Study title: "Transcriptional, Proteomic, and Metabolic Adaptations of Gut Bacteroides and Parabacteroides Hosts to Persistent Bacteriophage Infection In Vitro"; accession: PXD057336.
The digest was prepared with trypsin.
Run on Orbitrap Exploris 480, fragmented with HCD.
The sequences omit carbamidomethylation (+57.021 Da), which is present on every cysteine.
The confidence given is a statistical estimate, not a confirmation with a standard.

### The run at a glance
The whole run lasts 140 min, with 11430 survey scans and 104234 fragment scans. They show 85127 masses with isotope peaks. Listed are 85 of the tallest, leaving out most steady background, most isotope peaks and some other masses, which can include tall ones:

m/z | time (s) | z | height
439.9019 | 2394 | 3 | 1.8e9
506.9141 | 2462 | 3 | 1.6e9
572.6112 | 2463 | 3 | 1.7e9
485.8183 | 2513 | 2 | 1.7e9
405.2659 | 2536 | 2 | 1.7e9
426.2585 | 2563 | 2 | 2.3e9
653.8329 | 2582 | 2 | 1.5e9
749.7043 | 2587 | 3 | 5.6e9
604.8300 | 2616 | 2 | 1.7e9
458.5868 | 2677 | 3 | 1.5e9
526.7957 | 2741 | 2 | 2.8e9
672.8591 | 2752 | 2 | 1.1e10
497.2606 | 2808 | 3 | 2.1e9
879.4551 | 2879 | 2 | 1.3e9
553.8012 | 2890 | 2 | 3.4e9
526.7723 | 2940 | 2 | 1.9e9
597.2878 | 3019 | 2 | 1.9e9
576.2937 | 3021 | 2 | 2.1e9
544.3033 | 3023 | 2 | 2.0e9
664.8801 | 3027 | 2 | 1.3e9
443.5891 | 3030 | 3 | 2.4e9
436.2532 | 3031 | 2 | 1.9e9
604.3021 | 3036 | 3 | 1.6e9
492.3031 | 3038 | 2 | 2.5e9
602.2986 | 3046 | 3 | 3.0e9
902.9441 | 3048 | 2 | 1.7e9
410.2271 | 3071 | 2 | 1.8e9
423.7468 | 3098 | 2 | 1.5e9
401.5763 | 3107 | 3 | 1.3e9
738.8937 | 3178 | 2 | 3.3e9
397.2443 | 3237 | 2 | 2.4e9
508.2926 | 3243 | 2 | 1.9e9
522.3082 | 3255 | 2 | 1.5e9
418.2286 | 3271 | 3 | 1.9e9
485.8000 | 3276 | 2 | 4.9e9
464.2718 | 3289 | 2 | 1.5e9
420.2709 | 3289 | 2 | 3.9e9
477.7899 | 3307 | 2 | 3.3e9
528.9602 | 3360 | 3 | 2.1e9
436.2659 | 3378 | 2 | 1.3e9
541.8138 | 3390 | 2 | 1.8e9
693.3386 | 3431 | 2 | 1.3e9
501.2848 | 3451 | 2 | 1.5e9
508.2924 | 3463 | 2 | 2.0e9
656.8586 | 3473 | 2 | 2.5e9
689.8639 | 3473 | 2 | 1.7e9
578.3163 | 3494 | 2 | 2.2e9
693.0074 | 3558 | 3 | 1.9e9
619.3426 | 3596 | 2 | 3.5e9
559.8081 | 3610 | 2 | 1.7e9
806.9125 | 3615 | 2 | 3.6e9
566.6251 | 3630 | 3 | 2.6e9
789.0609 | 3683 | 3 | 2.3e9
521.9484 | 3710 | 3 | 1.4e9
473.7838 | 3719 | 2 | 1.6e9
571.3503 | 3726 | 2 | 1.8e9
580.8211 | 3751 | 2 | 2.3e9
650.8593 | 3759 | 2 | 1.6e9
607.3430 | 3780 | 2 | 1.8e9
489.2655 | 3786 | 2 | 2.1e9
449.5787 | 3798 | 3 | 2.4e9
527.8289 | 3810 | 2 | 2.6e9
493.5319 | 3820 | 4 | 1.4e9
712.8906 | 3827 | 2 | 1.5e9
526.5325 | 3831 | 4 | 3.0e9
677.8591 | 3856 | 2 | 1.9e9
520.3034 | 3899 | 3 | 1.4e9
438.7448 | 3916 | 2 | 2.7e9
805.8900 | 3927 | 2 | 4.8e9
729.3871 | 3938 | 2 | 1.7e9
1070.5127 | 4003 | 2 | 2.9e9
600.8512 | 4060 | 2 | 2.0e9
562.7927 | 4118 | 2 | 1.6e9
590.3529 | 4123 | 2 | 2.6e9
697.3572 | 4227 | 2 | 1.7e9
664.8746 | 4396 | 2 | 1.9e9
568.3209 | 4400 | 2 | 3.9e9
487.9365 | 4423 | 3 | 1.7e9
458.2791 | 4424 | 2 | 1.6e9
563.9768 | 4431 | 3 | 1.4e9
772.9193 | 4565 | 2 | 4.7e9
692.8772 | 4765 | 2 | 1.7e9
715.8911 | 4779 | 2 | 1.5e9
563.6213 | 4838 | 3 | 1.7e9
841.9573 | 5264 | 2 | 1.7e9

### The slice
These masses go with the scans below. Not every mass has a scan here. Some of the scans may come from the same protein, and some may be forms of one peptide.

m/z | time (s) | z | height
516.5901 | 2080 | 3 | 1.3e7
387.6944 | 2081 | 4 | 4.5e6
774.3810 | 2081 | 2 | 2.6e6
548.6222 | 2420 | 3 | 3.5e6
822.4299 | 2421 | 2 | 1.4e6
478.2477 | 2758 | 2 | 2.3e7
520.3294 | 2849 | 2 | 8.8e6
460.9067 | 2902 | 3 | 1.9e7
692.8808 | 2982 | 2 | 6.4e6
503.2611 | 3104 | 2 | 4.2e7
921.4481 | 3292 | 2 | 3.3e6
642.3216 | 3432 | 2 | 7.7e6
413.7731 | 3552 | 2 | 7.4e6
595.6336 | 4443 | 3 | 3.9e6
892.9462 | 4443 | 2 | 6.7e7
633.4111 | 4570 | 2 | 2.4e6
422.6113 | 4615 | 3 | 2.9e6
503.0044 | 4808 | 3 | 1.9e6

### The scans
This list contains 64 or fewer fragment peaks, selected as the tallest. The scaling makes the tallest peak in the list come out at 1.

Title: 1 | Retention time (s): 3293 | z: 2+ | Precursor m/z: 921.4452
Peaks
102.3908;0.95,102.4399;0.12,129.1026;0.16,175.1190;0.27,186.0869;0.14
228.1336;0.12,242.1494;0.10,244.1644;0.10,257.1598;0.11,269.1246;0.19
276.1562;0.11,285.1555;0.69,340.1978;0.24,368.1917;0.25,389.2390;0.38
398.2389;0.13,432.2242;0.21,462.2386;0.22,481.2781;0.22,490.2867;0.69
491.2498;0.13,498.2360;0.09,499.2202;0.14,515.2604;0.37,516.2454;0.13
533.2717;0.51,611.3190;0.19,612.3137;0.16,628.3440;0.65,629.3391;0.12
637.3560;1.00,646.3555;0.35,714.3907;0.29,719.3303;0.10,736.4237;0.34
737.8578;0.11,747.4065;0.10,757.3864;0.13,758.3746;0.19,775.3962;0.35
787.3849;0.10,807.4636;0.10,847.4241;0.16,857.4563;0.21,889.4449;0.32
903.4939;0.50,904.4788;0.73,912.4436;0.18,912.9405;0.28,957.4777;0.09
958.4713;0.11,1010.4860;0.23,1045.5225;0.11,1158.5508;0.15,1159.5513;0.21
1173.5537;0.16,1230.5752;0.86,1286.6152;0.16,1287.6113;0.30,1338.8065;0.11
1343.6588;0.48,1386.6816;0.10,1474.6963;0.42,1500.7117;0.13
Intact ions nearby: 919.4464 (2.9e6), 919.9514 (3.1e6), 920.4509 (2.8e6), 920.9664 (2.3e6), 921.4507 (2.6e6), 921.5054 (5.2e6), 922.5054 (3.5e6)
Explained peaks: 175.12 y1 +R | 719.33 y6 | 847.42 y7 +K | 1010.49 y8 +Y | 1173.55 y9 +Y | 1230.58 y10 +G | 1343.66 y11 +L | 1474.70 y12 +M | 737.86 y12^2+ | 787.38 y13^2+ +V | 269.12 b3 +GPN | 368.19 b4 +V | 612.31 b6 +ML | 340.20 a4 | 912.44 parent-H2O^2+ | 912.94 parent-NH3^2+
Proposed peptide: GPNVMLGYYKNEEATR (secure)
Protein: Long-chain fatty acid--CoA ligase (DWX27_07030, A0A3E4IJ75, Bacteroides intestinalis)

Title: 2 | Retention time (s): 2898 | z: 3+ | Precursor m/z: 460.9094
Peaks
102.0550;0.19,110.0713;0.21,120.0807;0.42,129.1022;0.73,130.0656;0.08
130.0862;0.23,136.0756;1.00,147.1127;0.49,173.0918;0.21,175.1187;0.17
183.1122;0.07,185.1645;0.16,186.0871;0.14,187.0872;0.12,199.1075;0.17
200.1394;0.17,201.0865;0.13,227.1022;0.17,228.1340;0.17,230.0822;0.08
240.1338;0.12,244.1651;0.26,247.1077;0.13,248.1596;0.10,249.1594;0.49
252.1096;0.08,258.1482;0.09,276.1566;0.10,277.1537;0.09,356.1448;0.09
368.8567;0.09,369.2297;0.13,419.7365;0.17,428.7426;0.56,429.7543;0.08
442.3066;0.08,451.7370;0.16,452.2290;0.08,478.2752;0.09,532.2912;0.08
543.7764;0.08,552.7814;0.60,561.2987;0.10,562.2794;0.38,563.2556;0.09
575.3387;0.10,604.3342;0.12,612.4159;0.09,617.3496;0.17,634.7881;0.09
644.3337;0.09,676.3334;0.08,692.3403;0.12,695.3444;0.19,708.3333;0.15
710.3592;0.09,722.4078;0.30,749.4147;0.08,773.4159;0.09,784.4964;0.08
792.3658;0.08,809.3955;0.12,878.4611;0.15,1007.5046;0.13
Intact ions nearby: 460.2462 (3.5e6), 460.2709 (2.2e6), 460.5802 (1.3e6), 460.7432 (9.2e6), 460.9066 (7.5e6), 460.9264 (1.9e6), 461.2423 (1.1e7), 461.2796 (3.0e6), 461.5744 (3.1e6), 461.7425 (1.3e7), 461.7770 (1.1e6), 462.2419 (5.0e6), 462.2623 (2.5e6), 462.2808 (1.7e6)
Explained peaks: 147.11 y1 +K | 244.17 y2 +P | 749.41 y6 | 878.46 y7 +E | 1007.50 y8 +E | 552.78 y9^2+ +P | 368.86 y9^3+ | 277.15 b2 +IY | 129.10 y1-H2O | 130.09 y1-NH3 | 543.78 y9-H2O^2+ | 249.16 a2 | 356.14 int PEE | 102.06 imm. E | 120.08 imm. F | 136.08 imm. Y
Proposed peptide: IYPEEFEKTPK (probable)
Protein: Long-chain fatty acid--CoA ligase (DWX27_07030, A0A3E4IJ75, Bacteroides intestinalis)

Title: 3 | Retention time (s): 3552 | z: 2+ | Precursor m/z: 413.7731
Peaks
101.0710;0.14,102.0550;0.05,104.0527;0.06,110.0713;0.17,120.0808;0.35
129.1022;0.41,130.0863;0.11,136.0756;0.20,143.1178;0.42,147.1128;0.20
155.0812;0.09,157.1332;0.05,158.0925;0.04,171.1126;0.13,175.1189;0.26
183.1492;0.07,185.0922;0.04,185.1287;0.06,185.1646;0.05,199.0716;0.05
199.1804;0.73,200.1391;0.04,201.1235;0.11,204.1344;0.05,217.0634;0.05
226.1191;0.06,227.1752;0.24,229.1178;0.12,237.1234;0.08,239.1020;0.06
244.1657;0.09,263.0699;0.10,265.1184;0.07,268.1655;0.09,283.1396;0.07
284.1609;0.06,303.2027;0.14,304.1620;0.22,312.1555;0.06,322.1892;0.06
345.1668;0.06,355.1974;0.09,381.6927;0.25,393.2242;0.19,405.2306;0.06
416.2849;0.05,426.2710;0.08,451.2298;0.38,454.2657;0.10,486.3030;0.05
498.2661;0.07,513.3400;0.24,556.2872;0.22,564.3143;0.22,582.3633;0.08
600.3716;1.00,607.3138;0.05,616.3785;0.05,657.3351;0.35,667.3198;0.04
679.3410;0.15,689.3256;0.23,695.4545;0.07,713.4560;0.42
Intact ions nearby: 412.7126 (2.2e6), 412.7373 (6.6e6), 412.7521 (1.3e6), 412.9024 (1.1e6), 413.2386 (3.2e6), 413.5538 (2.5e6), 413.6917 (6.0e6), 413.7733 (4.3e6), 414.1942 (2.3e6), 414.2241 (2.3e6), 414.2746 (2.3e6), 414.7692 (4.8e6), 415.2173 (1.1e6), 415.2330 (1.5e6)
Explained peaks: 147.11 y1 +K | 303.20 y3 +GV | 416.28 y4 +L | 513.34 y5 +P | 600.37 y6 +S | 713.46 y7 +L | 227.18 b2 +IL | 129.10 y1-H2O | 130.09 y1-NH3 | 582.36 y6-H2O | 199.18 a2 | 268.17 int PLG | 355.20 int SPLG
Proposed peptide: ILSPLGVK (secure)
Protein: Beta-lactamase (ampC, A0A6N2X668, Bacteroides intestinalis)

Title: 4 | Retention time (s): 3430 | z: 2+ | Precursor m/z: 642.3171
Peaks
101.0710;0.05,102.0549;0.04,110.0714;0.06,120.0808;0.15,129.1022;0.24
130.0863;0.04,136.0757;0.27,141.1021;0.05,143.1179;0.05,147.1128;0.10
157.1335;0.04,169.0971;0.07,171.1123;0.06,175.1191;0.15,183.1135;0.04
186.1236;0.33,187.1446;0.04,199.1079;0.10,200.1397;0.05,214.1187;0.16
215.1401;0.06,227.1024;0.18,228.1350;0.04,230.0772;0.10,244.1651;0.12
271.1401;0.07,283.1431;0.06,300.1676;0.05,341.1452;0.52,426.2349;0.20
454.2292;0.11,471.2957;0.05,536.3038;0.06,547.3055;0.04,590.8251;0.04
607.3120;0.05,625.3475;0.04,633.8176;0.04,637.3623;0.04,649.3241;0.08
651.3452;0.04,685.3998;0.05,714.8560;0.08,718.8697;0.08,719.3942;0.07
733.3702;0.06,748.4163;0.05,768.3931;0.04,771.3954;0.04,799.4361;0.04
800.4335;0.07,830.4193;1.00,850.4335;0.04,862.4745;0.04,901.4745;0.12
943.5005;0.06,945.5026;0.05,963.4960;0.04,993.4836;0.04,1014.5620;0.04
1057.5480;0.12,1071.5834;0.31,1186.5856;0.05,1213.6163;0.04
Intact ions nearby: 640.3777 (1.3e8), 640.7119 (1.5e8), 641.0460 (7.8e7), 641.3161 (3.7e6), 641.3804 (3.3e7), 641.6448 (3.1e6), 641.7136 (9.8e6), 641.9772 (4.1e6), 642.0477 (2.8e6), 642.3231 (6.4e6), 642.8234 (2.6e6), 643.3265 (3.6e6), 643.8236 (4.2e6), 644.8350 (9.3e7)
Explained peaks: 175.12 y1 +R | 547.31 y4 +IVC | 733.37 y6 +GE | 830.42 y7 +P | 943.50 y8 +I | 1057.55 y9 +N | 1186.59 y10 +E | 227.10 b2 +PE | 341.15 b3 +N | 454.23 b4 +I | 850.43 b8 | 199.11 a2 | 426.23 a4 | 633.82 parent-NH3^2+ | 102.05 imm. E
Proposed peptide: PENIPGEIVCR (probable)
Protein: Long-chain fatty acid--CoA ligase (DWX27_07030, A0A3E4IJ75, Bacteroides intestinalis)

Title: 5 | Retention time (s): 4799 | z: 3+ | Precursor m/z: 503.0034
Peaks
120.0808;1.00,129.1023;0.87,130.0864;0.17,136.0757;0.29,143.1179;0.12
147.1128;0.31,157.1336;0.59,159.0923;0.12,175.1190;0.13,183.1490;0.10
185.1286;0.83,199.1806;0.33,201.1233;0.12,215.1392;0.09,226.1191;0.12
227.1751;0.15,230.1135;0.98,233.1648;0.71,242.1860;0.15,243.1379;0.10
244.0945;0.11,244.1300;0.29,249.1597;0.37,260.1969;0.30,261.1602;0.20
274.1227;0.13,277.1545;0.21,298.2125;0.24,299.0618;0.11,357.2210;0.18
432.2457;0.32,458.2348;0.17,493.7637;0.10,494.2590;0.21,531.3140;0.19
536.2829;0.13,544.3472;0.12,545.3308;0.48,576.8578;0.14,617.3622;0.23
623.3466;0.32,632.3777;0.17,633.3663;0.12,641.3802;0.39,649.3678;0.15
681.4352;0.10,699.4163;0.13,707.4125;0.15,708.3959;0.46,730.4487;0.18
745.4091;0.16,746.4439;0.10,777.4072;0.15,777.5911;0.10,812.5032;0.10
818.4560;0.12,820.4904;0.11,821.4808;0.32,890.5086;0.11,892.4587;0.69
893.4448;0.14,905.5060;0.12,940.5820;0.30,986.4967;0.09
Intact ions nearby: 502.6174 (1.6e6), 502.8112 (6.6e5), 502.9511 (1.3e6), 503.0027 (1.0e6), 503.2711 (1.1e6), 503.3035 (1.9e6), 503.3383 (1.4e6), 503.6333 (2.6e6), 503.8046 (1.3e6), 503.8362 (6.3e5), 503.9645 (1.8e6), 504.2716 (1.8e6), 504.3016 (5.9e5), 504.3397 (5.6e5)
Explained peaks: 147.11 y1 +K | 260.20 y2 +I | 617.36 y5 +NDK | 730.45 y6 +I | 940.58 y8 +PI | 227.18 b2 +IL | 129.10 y1-H2O | 130.09 y1-NH3 | 242.19 y2-H2O | 199.18 a2
Proposed peptide: ILLKVPIINDKIK (uncertain) / LLLKVPIINDKIK (uncertain)
These differ only by I and L, which have the same mass.
Protein: Long-chain fatty acid--CoA ligase (DWX27_07030, A0A3E4IJ75, Bacteroides intestinalis)

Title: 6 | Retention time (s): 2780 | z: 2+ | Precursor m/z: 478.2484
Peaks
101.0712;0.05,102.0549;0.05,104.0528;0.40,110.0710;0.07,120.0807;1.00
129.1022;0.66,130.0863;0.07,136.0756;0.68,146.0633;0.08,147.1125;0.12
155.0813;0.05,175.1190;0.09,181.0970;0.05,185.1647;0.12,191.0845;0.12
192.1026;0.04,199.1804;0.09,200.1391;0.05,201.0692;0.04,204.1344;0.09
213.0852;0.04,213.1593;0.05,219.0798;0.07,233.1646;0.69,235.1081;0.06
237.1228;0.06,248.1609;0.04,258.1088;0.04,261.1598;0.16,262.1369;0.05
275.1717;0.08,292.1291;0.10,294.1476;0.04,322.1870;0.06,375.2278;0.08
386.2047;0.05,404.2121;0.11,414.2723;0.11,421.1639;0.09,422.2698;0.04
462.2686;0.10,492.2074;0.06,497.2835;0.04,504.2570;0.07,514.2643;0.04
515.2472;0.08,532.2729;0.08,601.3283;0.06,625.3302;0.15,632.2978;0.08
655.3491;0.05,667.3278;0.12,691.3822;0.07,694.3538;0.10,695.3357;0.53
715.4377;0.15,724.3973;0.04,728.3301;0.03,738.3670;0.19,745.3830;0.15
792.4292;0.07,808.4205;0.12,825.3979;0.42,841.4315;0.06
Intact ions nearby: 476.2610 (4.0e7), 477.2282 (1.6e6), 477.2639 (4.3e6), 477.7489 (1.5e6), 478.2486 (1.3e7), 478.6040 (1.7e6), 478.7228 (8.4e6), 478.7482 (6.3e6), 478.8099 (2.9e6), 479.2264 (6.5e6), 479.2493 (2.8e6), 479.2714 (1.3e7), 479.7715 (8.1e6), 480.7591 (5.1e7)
Explained peaks: 204.13 y2 +KG | 275.17 y3 +A | 404.21 y4 +E | 532.27 y5 +Q | 695.34 y6 +Y | 808.42 y7 +L | 261.16 b2 +FL | 386.20 y4-H2O | 514.26 y5-H2O | 515.25 y5-NH3 | 233.16 a2 | 200.14 int AK | 258.11 int QE | 292.13 int YQ | 492.21 int YQEA | 101.07 imm. Q | 102.05 imm. E | 120.08 imm. F | 136.08 imm. Y
Proposed peptide: FLYQEAKG (probable)
Protein: Long-chain fatty acid--CoA ligase (DWX27_07030, A0A3E4IJ75, Bacteroides intestinalis)

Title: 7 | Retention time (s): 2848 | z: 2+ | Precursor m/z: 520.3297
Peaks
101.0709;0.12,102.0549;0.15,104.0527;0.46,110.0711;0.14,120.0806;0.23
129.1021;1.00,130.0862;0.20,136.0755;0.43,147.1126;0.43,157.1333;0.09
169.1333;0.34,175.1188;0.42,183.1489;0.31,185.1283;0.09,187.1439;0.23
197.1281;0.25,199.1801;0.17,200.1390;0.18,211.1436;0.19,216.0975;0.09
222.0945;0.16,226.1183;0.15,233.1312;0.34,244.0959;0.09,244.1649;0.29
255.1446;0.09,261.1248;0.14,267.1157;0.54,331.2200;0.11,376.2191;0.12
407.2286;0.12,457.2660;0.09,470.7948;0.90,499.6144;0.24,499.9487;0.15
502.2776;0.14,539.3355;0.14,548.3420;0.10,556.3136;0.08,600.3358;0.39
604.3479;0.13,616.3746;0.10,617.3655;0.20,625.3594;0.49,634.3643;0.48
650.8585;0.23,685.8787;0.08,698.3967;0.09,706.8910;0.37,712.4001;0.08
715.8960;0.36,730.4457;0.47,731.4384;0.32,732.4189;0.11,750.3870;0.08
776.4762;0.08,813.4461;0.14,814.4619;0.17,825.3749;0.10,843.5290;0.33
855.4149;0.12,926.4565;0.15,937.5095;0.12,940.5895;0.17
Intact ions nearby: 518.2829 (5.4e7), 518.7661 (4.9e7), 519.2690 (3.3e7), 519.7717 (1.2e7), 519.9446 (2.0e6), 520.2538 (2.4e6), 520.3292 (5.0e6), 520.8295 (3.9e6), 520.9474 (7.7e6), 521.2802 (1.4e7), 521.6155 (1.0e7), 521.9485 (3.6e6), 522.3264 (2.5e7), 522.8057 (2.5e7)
Explained peaks: 147.11 y1 +K | 617.37 y5 | 730.45 y6 +I | 843.53 y7 +I | 940.59 y8 +P | 470.79 y8^2+ | 197.13 b2 +VP | 129.10 y1-H2O | 130.09 y1-NH3 | 600.34 y5-NH3 | 169.13 a2
Proposed peptide: VPIINDKIK (secure)
Protein: Long-chain fatty acid--CoA ligase (DWX27_07030, A0A3E4IJ75, Bacteroides intestinalis)

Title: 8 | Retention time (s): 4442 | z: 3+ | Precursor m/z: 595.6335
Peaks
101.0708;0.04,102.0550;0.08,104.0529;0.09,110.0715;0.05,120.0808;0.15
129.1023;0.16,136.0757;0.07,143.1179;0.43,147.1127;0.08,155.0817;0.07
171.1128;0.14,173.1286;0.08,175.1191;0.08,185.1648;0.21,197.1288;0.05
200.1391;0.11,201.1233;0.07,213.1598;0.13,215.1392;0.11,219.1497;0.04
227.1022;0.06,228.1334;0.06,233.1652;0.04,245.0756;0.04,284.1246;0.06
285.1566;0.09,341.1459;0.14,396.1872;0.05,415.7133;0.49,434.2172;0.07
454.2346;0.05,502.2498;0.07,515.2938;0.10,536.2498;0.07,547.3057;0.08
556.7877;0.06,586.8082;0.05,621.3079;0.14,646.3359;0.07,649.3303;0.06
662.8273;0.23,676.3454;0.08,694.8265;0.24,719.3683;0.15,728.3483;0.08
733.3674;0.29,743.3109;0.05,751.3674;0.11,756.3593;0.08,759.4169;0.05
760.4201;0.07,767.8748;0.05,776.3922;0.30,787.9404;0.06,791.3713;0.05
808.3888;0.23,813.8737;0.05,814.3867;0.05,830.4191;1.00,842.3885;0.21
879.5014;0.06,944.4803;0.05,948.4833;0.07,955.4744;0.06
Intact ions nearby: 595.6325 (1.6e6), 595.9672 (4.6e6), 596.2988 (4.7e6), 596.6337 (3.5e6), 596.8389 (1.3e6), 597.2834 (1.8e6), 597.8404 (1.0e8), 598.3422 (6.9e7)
Relative to scan 4, this peptide measures about 501.26 Da heavier. The peaks in common include that scan's y1, y4, y6 and y7. Moved by the same mass: scan 4's b2 to 728.35 (b7 here), b3 to 842.39 (b8 here), b4 to 955.47 (b9 here).
Explained peaks: 175.12 y1 +R | 434.22 y3 +VC | 547.31 y4 +I | 676.35 y5 +E | 733.37 y6 +G | 830.42 y7 +P | 415.71 y7^2+ | 213.16 b2 +VL | 502.25 b5 +SSD | 728.35 b7 +PE | 842.39 b8 +N | 955.47 b9 +I | 185.16 a2 | 284.12 int PGE | 341.15 int PEN | 102.06 imm. E
Proposed peptide: VLSSDPENIPGEIVCR (secure)
Protein: Long-chain fatty acid--CoA ligase (DWX27_07030, A0A3E4IJ75, Bacteroides intestinalis)

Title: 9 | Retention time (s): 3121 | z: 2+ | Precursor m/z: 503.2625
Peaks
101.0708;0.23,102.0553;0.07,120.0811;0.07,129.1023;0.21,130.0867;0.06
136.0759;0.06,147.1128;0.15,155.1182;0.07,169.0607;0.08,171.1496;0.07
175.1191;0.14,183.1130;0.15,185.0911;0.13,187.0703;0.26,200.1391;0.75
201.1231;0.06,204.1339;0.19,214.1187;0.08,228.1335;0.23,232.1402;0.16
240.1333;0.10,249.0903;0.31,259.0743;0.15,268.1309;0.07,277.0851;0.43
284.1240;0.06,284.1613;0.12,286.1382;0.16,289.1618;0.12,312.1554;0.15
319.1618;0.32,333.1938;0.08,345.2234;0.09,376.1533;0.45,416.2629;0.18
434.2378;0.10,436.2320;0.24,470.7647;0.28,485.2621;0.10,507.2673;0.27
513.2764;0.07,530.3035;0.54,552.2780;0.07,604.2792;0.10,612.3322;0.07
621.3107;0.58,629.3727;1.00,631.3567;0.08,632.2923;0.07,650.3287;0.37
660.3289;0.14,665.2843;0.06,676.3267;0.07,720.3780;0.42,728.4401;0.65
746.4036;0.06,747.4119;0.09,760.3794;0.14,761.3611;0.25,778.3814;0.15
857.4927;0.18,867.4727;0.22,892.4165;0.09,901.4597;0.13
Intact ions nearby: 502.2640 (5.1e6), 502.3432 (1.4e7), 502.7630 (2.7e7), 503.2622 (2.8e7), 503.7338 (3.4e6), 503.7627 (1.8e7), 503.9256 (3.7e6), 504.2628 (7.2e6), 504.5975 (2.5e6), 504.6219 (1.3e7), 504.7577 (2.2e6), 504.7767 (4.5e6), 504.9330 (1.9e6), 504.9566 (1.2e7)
Explained peaks: 175.12 y1 +R | 232.14 y2 +G | 289.16 y3 +G | 436.23 y4 +F | 507.27 y5 +A | 621.31 y6 +N | 720.38 y7 +V | 187.07 b2 +EG | 286.14 b3 +V | 604.28 y6-NH3 | 169.06 b2-H2O | 268.13 b3-H2O | 552.28 b6-H2O | 102.06 a1 | 120.08 imm. F
Proposed peptide: EGVVNAFGGR (favoured) / M[+15.9949]EVVNALGR isolated at M+1 (outside chance)
Different peptides fit this precursor.
Protein: Long-chain fatty acid--CoA ligase (DWX27_07030, A0A3E4IJ75, Bacteroides intestinalis), if the peptide is right

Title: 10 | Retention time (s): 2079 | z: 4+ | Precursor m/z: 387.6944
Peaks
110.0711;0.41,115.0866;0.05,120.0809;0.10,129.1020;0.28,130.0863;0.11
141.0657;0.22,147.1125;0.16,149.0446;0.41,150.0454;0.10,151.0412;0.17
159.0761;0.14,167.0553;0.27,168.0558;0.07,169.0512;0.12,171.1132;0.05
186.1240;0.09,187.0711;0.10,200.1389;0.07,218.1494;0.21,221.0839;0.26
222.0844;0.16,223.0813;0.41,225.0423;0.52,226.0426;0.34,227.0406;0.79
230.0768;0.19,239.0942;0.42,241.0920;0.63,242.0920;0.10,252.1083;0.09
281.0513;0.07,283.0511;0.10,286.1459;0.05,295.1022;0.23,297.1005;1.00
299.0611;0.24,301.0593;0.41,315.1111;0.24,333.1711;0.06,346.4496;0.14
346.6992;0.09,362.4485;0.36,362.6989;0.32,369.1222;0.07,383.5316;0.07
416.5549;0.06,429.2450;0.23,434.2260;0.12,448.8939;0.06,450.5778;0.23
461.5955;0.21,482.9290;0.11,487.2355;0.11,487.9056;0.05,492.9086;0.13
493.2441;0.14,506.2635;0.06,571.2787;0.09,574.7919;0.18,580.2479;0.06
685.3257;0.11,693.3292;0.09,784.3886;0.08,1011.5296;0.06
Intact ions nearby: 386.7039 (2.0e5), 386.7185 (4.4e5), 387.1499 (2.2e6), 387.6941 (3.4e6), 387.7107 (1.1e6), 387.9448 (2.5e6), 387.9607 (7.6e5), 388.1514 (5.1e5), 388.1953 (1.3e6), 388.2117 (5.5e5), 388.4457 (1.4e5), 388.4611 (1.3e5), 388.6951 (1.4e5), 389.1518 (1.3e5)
Explained peaks: 147.11 y1 +K | 218.15 y2 +A | 434.23 y4 +SE | 571.28 y5 +H | 286.15 y5^2+ | 685.33 y6 +N | 784.39 y7 +V | 1011.53 y9 +NI | 506.26 y9^2+ | 574.79 y10^2+ +H | 383.53 y10^3+ | 416.55 y11^3+ +V | 492.91 y13^3+ +DN | 187.07 b2 +AD | 129.10 y1-H2O | 130.09 y1-NH3 | 200.14 y2-H2O | 159.08 a2 | 110.07 imm. H | 493.24 y13^3+ isotope
Proposed peptide: ADNVHNIVNHSEAK (secure)
Protein: Long-chain fatty acid--CoA ligase (DWX27_07030, A0A3E4IJ75, Bacteroides intestinalis)

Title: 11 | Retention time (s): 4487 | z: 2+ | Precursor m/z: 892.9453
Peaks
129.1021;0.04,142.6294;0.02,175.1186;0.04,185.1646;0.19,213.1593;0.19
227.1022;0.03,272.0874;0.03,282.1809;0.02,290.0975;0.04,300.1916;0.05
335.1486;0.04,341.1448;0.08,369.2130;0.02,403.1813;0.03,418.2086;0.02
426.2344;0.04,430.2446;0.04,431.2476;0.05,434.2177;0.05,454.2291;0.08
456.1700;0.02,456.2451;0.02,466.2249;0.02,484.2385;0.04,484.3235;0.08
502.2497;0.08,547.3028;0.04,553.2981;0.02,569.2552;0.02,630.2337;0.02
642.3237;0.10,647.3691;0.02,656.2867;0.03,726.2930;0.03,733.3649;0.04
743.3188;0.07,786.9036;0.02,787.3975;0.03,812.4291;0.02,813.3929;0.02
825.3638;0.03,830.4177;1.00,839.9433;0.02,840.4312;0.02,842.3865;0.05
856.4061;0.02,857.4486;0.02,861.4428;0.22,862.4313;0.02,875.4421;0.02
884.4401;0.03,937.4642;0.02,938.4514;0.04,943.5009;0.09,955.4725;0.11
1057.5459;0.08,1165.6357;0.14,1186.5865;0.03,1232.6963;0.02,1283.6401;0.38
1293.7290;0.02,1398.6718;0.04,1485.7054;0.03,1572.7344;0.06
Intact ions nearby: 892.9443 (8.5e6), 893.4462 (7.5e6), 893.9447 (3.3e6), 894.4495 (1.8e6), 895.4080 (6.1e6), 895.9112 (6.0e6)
Same neutral mass as scan 8, at another charge. The peaks in common include that scan's b5, b8, b9, y1, y3, y4, y6 and y7.
Explained peaks: 175.12 y1 +R | 335.15 y2 +C | 434.22 y3 +V | 547.30 y4 +I | 733.36 y6 +GE | 830.42 y7 +P | 943.50 y8 +I | 1057.55 y9 +N | 1186.59 y10 +E | 1283.64 y11 +P | 642.32 y11^2+ | 1398.67 y12 +D | 1485.71 y13 +S | 1572.73 y14 +S | 213.16 b2 +VL | 300.19 b3 +S | 502.25 b5 +SD | 842.39 b8 +PEN | 955.47 b9 +I | 813.39 y7-NH3 | 282.18 b3-H2O | 369.21 b4-H2O | 484.24 b5-H2O | 825.36 b8-NH3 | 937.46 b9-H2O | 938.45 b9-NH3 | 185.16 a2 | 884.44 parent-NH3^2+ | 227.10 int PE | 272.09 int SSD-H2O | 290.10 int SSD | 341.14 int PEN | 403.18 int LSSD | 454.23 int PENI | 456.17 int DPEN
Proposed peptide: VLSSDPENIPGEIVCR (secure)
Protein: Long-chain fatty acid--CoA ligase (DWX27_07030, A0A3E4IJ75, Bacteroides intestinalis)

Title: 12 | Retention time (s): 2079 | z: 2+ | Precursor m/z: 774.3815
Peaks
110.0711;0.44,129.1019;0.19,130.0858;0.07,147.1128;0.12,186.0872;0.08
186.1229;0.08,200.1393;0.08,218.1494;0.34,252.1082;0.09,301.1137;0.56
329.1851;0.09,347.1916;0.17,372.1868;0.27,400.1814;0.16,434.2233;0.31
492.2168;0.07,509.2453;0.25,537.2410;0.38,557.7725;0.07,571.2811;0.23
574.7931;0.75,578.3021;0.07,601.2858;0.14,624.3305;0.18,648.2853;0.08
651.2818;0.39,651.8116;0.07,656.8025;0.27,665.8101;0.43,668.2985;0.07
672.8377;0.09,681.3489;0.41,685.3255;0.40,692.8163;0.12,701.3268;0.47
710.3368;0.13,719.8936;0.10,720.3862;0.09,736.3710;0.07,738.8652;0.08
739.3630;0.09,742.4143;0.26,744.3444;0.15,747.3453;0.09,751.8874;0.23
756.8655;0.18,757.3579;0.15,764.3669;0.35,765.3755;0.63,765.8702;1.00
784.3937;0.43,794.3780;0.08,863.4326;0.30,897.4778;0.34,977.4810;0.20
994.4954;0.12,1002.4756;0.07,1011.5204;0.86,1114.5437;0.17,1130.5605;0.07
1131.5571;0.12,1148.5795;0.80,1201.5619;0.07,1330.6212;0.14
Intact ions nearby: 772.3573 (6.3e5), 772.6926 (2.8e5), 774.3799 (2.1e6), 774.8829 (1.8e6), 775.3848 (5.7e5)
Same neutral mass as scan 10, at another charge and at about the same time. The peaks in common include that scan's y1, y2, y4, y5, y6, y7, y9 and y10^2+.
Explained peaks: 147.11 y1 +K | 218.15 y2 +A | 347.19 y3 +E | 434.22 y4 +S | 571.28 y5 +H | 685.33 y6 +N | 784.39 y7 +V | 897.48 y8 +I | 1011.52 y9 +N | 1148.58 y10 +H | 574.79 y10^2+ | 624.33 y11^2+ +V | 681.35 y12^2+ +N | 738.87 y13^2+ +D | 301.11 b3 +ADN | 400.18 b4 +V | 537.24 b5 +H | 651.28 b6 +N | 764.37 b7 +I | 863.43 b8 +V | 977.48 b9 +N | 1114.54 b10 +H | 557.77 b10^2+ | 1201.56 b11 +S | 601.29 b11^2+ | 1330.62 b12 +E | 665.81 b12^2+ | 701.33 b13^2+ +A | 129.10 y1-H2O | 130.09 y1-NH3 | 200.14 y2-H2O | 329.19 y3-H2O | 668.30 y6-NH3 | 994.50 y9-NH3 | 1130.56 y10-H2O | 1131.56 y10-NH3 | 672.84 y12-NH3^2+ | 747.35 b7-NH3 | 656.80 b12-H2O^2+ | 692.82 b13-NH3^2+ | 372.19 a4 | 509.25 a5 | 736.37 a7 | 765.38 parent-H2O^2+ | 765.87 parent-NH3^2+ | 252.11 int HN | 110.07 imm. H | 739.36 y13^2+ isotope
Proposed peptide: ADNVHNIVNHSEAK (secure)
Protein: Long-chain fatty acid--CoA ligase (DWX27_07030, A0A3E4IJ75, Bacteroides intestinalis)

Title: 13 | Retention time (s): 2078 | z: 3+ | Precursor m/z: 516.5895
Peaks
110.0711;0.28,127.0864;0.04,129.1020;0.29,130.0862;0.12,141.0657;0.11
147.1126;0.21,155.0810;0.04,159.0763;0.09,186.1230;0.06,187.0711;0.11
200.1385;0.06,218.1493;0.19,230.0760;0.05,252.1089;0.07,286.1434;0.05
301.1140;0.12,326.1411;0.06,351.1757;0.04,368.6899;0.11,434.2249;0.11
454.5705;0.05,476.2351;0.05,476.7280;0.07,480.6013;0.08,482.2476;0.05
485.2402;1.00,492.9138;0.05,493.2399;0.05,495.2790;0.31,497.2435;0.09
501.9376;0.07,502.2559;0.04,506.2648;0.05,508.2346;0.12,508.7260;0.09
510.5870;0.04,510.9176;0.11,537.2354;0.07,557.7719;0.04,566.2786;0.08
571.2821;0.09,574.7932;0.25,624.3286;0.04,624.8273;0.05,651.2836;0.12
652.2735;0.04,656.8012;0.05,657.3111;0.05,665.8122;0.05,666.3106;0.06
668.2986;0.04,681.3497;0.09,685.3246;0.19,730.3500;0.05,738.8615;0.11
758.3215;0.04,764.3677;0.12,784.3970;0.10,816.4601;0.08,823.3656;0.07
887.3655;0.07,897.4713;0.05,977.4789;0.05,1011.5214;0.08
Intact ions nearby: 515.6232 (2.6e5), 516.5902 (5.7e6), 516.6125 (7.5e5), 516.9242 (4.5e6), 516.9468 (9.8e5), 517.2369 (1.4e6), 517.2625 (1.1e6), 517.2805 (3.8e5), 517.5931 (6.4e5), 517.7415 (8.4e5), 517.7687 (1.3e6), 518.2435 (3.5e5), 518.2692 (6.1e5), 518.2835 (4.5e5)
The same neutral mass as scan 12, in a different charge state and at about the same time. Recurring here: that scan's y6, y7, y8, y9, y10^2+, y11^2+, y12^2+ and y13^2+.
Explained peaks: 147.11 y1 +K | 218.15 y2 +A | 434.22 y4 +SE | 571.28 y5 +H | 286.14 y5^2+ | 685.32 y6 +N | 784.40 y7 +V | 897.47 y8 +I | 1011.52 y9 +N | 506.26 y9^2+ | 574.79 y10^2+ +H | 624.33 y11^2+ +V | 681.35 y12^2+ +N | 454.57 y12^3+ | 738.86 y13^2+ +D | 492.91 y13^3+ | 187.07 b2 +AD | 301.11 b3 +N | 537.24 b5 +VH | 651.28 b6 +N | 764.37 b7 +I | 977.48 b9 +VN | 557.77 b10^2+ +H | 665.81 b12^2+ +SE | 129.10 y1-H2O | 130.09 y1-NH3 | 200.14 y2-H2O | 668.30 y6-NH3 | 566.28 y10-NH3^2+ | 730.35 y13-NH3^2+ | 656.80 b12-H2O^2+ | 159.08 a2 | 510.59 parent-H2O^3+ | 510.92 parent-NH3^3+ | 230.08 int DN | 252.11 int HN | 351.18 int NVH | 110.07 imm. H | 624.83 y11^2+ isotope | 666.31 b12^2+ isotope
Proposed peptide: ADNVHNIVNHSEAK (secure)
Protein: Long-chain fatty acid--CoA ligase (DWX27_07030, A0A3E4IJ75, Bacteroides intestinalis)

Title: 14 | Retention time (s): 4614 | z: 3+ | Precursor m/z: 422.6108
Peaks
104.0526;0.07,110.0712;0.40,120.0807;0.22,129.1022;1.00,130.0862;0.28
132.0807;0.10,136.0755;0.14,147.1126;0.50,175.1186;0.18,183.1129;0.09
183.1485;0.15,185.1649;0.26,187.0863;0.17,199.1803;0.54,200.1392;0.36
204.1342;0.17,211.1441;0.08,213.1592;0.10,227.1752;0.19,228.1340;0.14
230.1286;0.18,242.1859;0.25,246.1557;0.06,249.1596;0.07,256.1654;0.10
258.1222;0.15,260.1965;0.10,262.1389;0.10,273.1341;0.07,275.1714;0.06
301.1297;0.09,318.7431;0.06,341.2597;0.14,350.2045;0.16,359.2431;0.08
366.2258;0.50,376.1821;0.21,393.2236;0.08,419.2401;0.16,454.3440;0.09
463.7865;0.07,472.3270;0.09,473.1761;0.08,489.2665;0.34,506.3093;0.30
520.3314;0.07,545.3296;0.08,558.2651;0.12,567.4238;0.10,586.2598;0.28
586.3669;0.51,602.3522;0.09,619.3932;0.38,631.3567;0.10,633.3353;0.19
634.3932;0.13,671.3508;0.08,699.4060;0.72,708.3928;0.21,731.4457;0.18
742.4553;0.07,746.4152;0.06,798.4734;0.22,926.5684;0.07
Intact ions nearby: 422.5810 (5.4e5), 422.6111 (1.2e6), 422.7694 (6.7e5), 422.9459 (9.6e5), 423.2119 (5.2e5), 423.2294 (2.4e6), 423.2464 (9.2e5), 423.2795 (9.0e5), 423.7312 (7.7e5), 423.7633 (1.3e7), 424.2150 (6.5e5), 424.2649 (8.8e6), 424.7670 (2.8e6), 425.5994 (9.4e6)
Explained peaks: 147.11 y1 +K | 262.14 y2 +D | 376.18 y3 +N | 489.27 y4 +I | 602.35 y5 +I | 699.41 y6 +P | 350.20 y6^2+ | 798.47 y7 +V | 926.57 y8 +K | 463.79 y8^2+ | 520.33 y9^2+ +L | 227.18 b2 +IL | 567.42 b5 +LKV | 129.10 y1-H2O | 130.09 y1-NH3 | 199.18 a2
Proposed peptide: ILLKVPIINDK (uncertain) / LLLKVPIINDK (uncertain)
These differ only by I and L, which have the same mass.
Protein: Long-chain fatty acid--CoA ligase (DWX27_07030, A0A3E4IJ75, Bacteroides intestinalis)
Probably co-isolated: HYDGLLK, 2+, precursor 423.23. Ions: 260.20 y2 | 301.13 b2 | 473.18 b4 | 545.33 y5 | 586.26 b5 | 708.39 y6

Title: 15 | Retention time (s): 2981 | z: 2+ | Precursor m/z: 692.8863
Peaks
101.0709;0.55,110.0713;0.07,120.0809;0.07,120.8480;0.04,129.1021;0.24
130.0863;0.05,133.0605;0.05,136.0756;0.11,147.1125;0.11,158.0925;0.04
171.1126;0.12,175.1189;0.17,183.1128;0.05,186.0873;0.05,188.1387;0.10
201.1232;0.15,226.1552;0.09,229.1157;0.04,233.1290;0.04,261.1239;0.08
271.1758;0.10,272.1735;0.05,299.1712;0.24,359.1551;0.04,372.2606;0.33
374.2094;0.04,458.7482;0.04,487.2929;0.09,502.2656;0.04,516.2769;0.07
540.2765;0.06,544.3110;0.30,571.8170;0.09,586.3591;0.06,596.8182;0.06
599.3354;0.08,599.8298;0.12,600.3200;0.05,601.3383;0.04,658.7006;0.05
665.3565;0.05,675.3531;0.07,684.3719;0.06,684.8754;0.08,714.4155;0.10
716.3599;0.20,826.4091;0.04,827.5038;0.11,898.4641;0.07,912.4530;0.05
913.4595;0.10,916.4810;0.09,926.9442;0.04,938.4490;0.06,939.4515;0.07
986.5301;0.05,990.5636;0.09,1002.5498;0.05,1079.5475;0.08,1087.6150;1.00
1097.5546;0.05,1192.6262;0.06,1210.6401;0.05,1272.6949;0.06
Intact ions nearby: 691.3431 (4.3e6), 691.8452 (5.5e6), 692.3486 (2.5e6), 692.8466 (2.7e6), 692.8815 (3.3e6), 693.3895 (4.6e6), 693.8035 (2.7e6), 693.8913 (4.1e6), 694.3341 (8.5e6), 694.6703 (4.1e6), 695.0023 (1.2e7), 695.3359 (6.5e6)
Explained peaks: 175.12 y1 +R | 487.29 y4 +QAL | 986.53 y8 | 571.82 y9^2+ +R | 898.46 b7 | 1097.55 b9 +QA | 1210.64 b10 +L | 158.09 y1-NH3 | 271.18 y2-NH3 | 1079.55 b9-H2O | 540.28 b9-H2O^2+ | 1192.63 b10-H2O | 596.82 b10-H2O^2+ | 684.37 parent-NH3^2+ | 101.07 imm. Q | 684.88 parent-NH3^2+ isotope
Proposed peptide: LEREQLEQALR (probable)
Protein: TolC family protein (DWZ32_08865, A0AB37MEF0, Bacteroides intestinalis)

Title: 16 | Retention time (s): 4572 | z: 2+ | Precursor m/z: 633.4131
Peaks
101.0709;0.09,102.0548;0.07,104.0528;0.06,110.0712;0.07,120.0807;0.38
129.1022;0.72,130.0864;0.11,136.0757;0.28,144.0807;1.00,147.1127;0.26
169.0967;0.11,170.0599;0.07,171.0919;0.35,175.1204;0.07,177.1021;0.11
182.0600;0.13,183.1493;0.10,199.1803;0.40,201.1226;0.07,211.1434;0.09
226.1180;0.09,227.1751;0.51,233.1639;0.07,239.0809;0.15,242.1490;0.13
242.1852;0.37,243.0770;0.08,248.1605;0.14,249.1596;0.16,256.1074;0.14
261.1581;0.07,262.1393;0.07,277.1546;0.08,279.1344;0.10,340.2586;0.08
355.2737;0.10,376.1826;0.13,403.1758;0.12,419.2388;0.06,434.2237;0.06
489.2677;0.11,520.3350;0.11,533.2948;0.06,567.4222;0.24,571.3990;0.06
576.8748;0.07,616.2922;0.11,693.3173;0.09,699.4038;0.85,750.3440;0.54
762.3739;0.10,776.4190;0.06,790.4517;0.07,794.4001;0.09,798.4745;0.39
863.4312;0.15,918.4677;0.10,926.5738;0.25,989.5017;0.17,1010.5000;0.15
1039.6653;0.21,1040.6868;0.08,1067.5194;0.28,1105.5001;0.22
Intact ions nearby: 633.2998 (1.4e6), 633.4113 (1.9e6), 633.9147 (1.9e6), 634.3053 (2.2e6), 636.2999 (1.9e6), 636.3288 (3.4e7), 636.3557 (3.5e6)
Explained peaks: 147.11 y1 +K | 262.14 y2 +D | 376.18 y3 +N | 489.27 y4 +I | 699.40 y6 +PI | 798.47 y7 +V | 926.57 y8 +K | 520.34 y9^2+ +L | 576.87 y10^2+ +L | 227.18 b2 +IL | 340.26 b3 +L | 567.42 b5 +KV | 129.10 y1-H2O | 130.09 y1-NH3 | 199.18 a2
Proposed peptide: ILLKVPIINDK (uncertain) / LLLKVPIINDK (uncertain)
These differ only by I and L, which have the same mass.
Protein: Long-chain fatty acid--CoA ligase (DWX27_07030, A0A3E4IJ75, Bacteroides intestinalis)

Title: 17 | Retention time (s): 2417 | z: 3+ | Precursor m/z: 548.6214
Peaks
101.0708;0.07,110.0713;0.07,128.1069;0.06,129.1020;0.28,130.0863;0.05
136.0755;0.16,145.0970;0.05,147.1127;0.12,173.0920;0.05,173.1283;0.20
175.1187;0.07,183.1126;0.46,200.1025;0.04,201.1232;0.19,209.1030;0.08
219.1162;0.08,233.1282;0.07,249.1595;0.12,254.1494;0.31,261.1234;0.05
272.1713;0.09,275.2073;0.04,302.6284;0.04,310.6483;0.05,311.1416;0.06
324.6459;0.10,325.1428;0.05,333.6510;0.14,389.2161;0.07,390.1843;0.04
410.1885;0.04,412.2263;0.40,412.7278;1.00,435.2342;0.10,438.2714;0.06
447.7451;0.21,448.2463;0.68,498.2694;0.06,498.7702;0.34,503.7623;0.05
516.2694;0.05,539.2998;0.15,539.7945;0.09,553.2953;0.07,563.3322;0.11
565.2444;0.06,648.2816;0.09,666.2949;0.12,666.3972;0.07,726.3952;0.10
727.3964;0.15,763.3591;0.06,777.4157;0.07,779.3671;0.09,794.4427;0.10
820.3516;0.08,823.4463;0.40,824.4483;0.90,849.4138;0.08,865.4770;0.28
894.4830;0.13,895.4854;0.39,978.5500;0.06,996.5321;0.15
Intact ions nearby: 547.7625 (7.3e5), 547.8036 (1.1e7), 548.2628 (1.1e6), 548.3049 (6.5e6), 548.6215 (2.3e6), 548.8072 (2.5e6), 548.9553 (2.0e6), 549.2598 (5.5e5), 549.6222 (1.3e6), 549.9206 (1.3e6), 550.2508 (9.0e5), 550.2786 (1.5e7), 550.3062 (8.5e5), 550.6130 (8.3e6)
Explained peaks: 147.11 y1 +K | 275.21 y2 +K | 438.27 y3 +Y | 553.30 y4 +D | 794.44 y6 +QL | 865.48 y7 +A | 209.10 b2 +AH | 565.24 b5 +QNN | 666.29 b6 +T | 333.65 b6^2+ | 129.10 y1-H2O | 130.09 y1-NH3 | 777.42 y6-NH3 | 648.28 b6-H2O | 324.65 b6-H2O^2+ | 101.07 imm. Q | 110.07 imm. H | 136.08 imm. Y
Proposed peptide: AHQNNTLAQLDYKK (secure)
Protein: TolC family protein (DWZ32_08865, A0AB37MEF0, Bacteroides intestinalis)
Probably co-isolated: VTAPYKYPR, 2+, precursor 547.80. Ions: 175.12 y1 | 201.12 b2 | 272.17 y2 | 435.23 y3 | 563.33 y4 | 726.40 y5 | 823.45 y6 | 894.48 y7

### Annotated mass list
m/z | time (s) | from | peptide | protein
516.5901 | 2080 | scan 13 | ADNVHNIVNHSEAK | Long-chain fatty acid--CoA ligase (A0A3E4IJ75)
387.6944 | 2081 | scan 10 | ADNVHNIVNHSEAK | Long-chain fatty acid--CoA ligase (A0A3E4IJ75)
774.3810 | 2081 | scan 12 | ADNVHNIVNHSEAK | Long-chain fatty acid--CoA ligase (A0A3E4IJ75)
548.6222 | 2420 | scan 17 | AHQNNTLAQLDYKK | TolC family protein (A0AB37MEF0)
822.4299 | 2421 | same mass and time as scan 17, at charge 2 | AHQNNTLAQLDYKK | TolC family protein (A0AB37MEF0)
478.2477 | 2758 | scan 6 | FLYQEAKG | Long-chain fatty acid--CoA ligase (A0A3E4IJ75)
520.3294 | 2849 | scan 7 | VPIINDKIK | Long-chain fatty acid--CoA ligase (A0A3E4IJ75)
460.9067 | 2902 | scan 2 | IYPEEFEKTPK | Long-chain fatty acid--CoA ligase (A0A3E4IJ75)
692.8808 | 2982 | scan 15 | LEREQLEQALR | TolC family protein (A0AB37MEF0)
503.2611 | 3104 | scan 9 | EGVVNAFGGR (uncertain) | Long-chain fatty acid--CoA ligase (A0A3E4IJ75), if the peptide is right
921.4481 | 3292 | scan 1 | GPNVMLGYYKNEEATR | Long-chain fatty acid--CoA ligase (A0A3E4IJ75)
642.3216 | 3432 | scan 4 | PENIPGEIVCR | Long-chain fatty acid--CoA ligase (A0A3E4IJ75)
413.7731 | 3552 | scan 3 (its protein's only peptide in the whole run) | ILSPLGVK | ampC (rests on one peptide)
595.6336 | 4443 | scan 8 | VLSSDPENIPGEIVCR | Long-chain fatty acid--CoA ligase (A0A3E4IJ75)
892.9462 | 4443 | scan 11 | VLSSDPENIPGEIVCR | Long-chain fatty acid--CoA ligase (A0A3E4IJ75)
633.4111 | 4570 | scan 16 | ILLKVPIINDK (I or L uncertain) | Long-chain fatty acid--CoA ligase (A0A3E4IJ75)
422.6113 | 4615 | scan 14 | ILLKVPIINDK (I or L uncertain) | Long-chain fatty acid--CoA ligase (A0A3E4IJ75)
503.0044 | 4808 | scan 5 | ILLKVPIINDKIK (I or L uncertain) | Long-chain fatty acid--CoA ligase (A0A3E4IJ75)

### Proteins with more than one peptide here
- Scans 1, 2, 4, 5, 6, 7, 8, 10, 11, 12, 13, 14 and 16: 9 peptides of Long-chain fatty acid--CoA ligase (DWX27_07030, A0A3E4IJ75, Bacteroides intestinalis). These scans cover residues 90-103, 294-306, 383-414, 529-539 and 545-552 of its 552 residues. Scan 9 may belong here too.
- Scans 15 and 17: 2 peptides of TolC family protein (DWZ32_08865, A0AB37MEF0, Bacteroides intestinalis). These scans cover residues 264-277 and 343-353 of its 441 residues.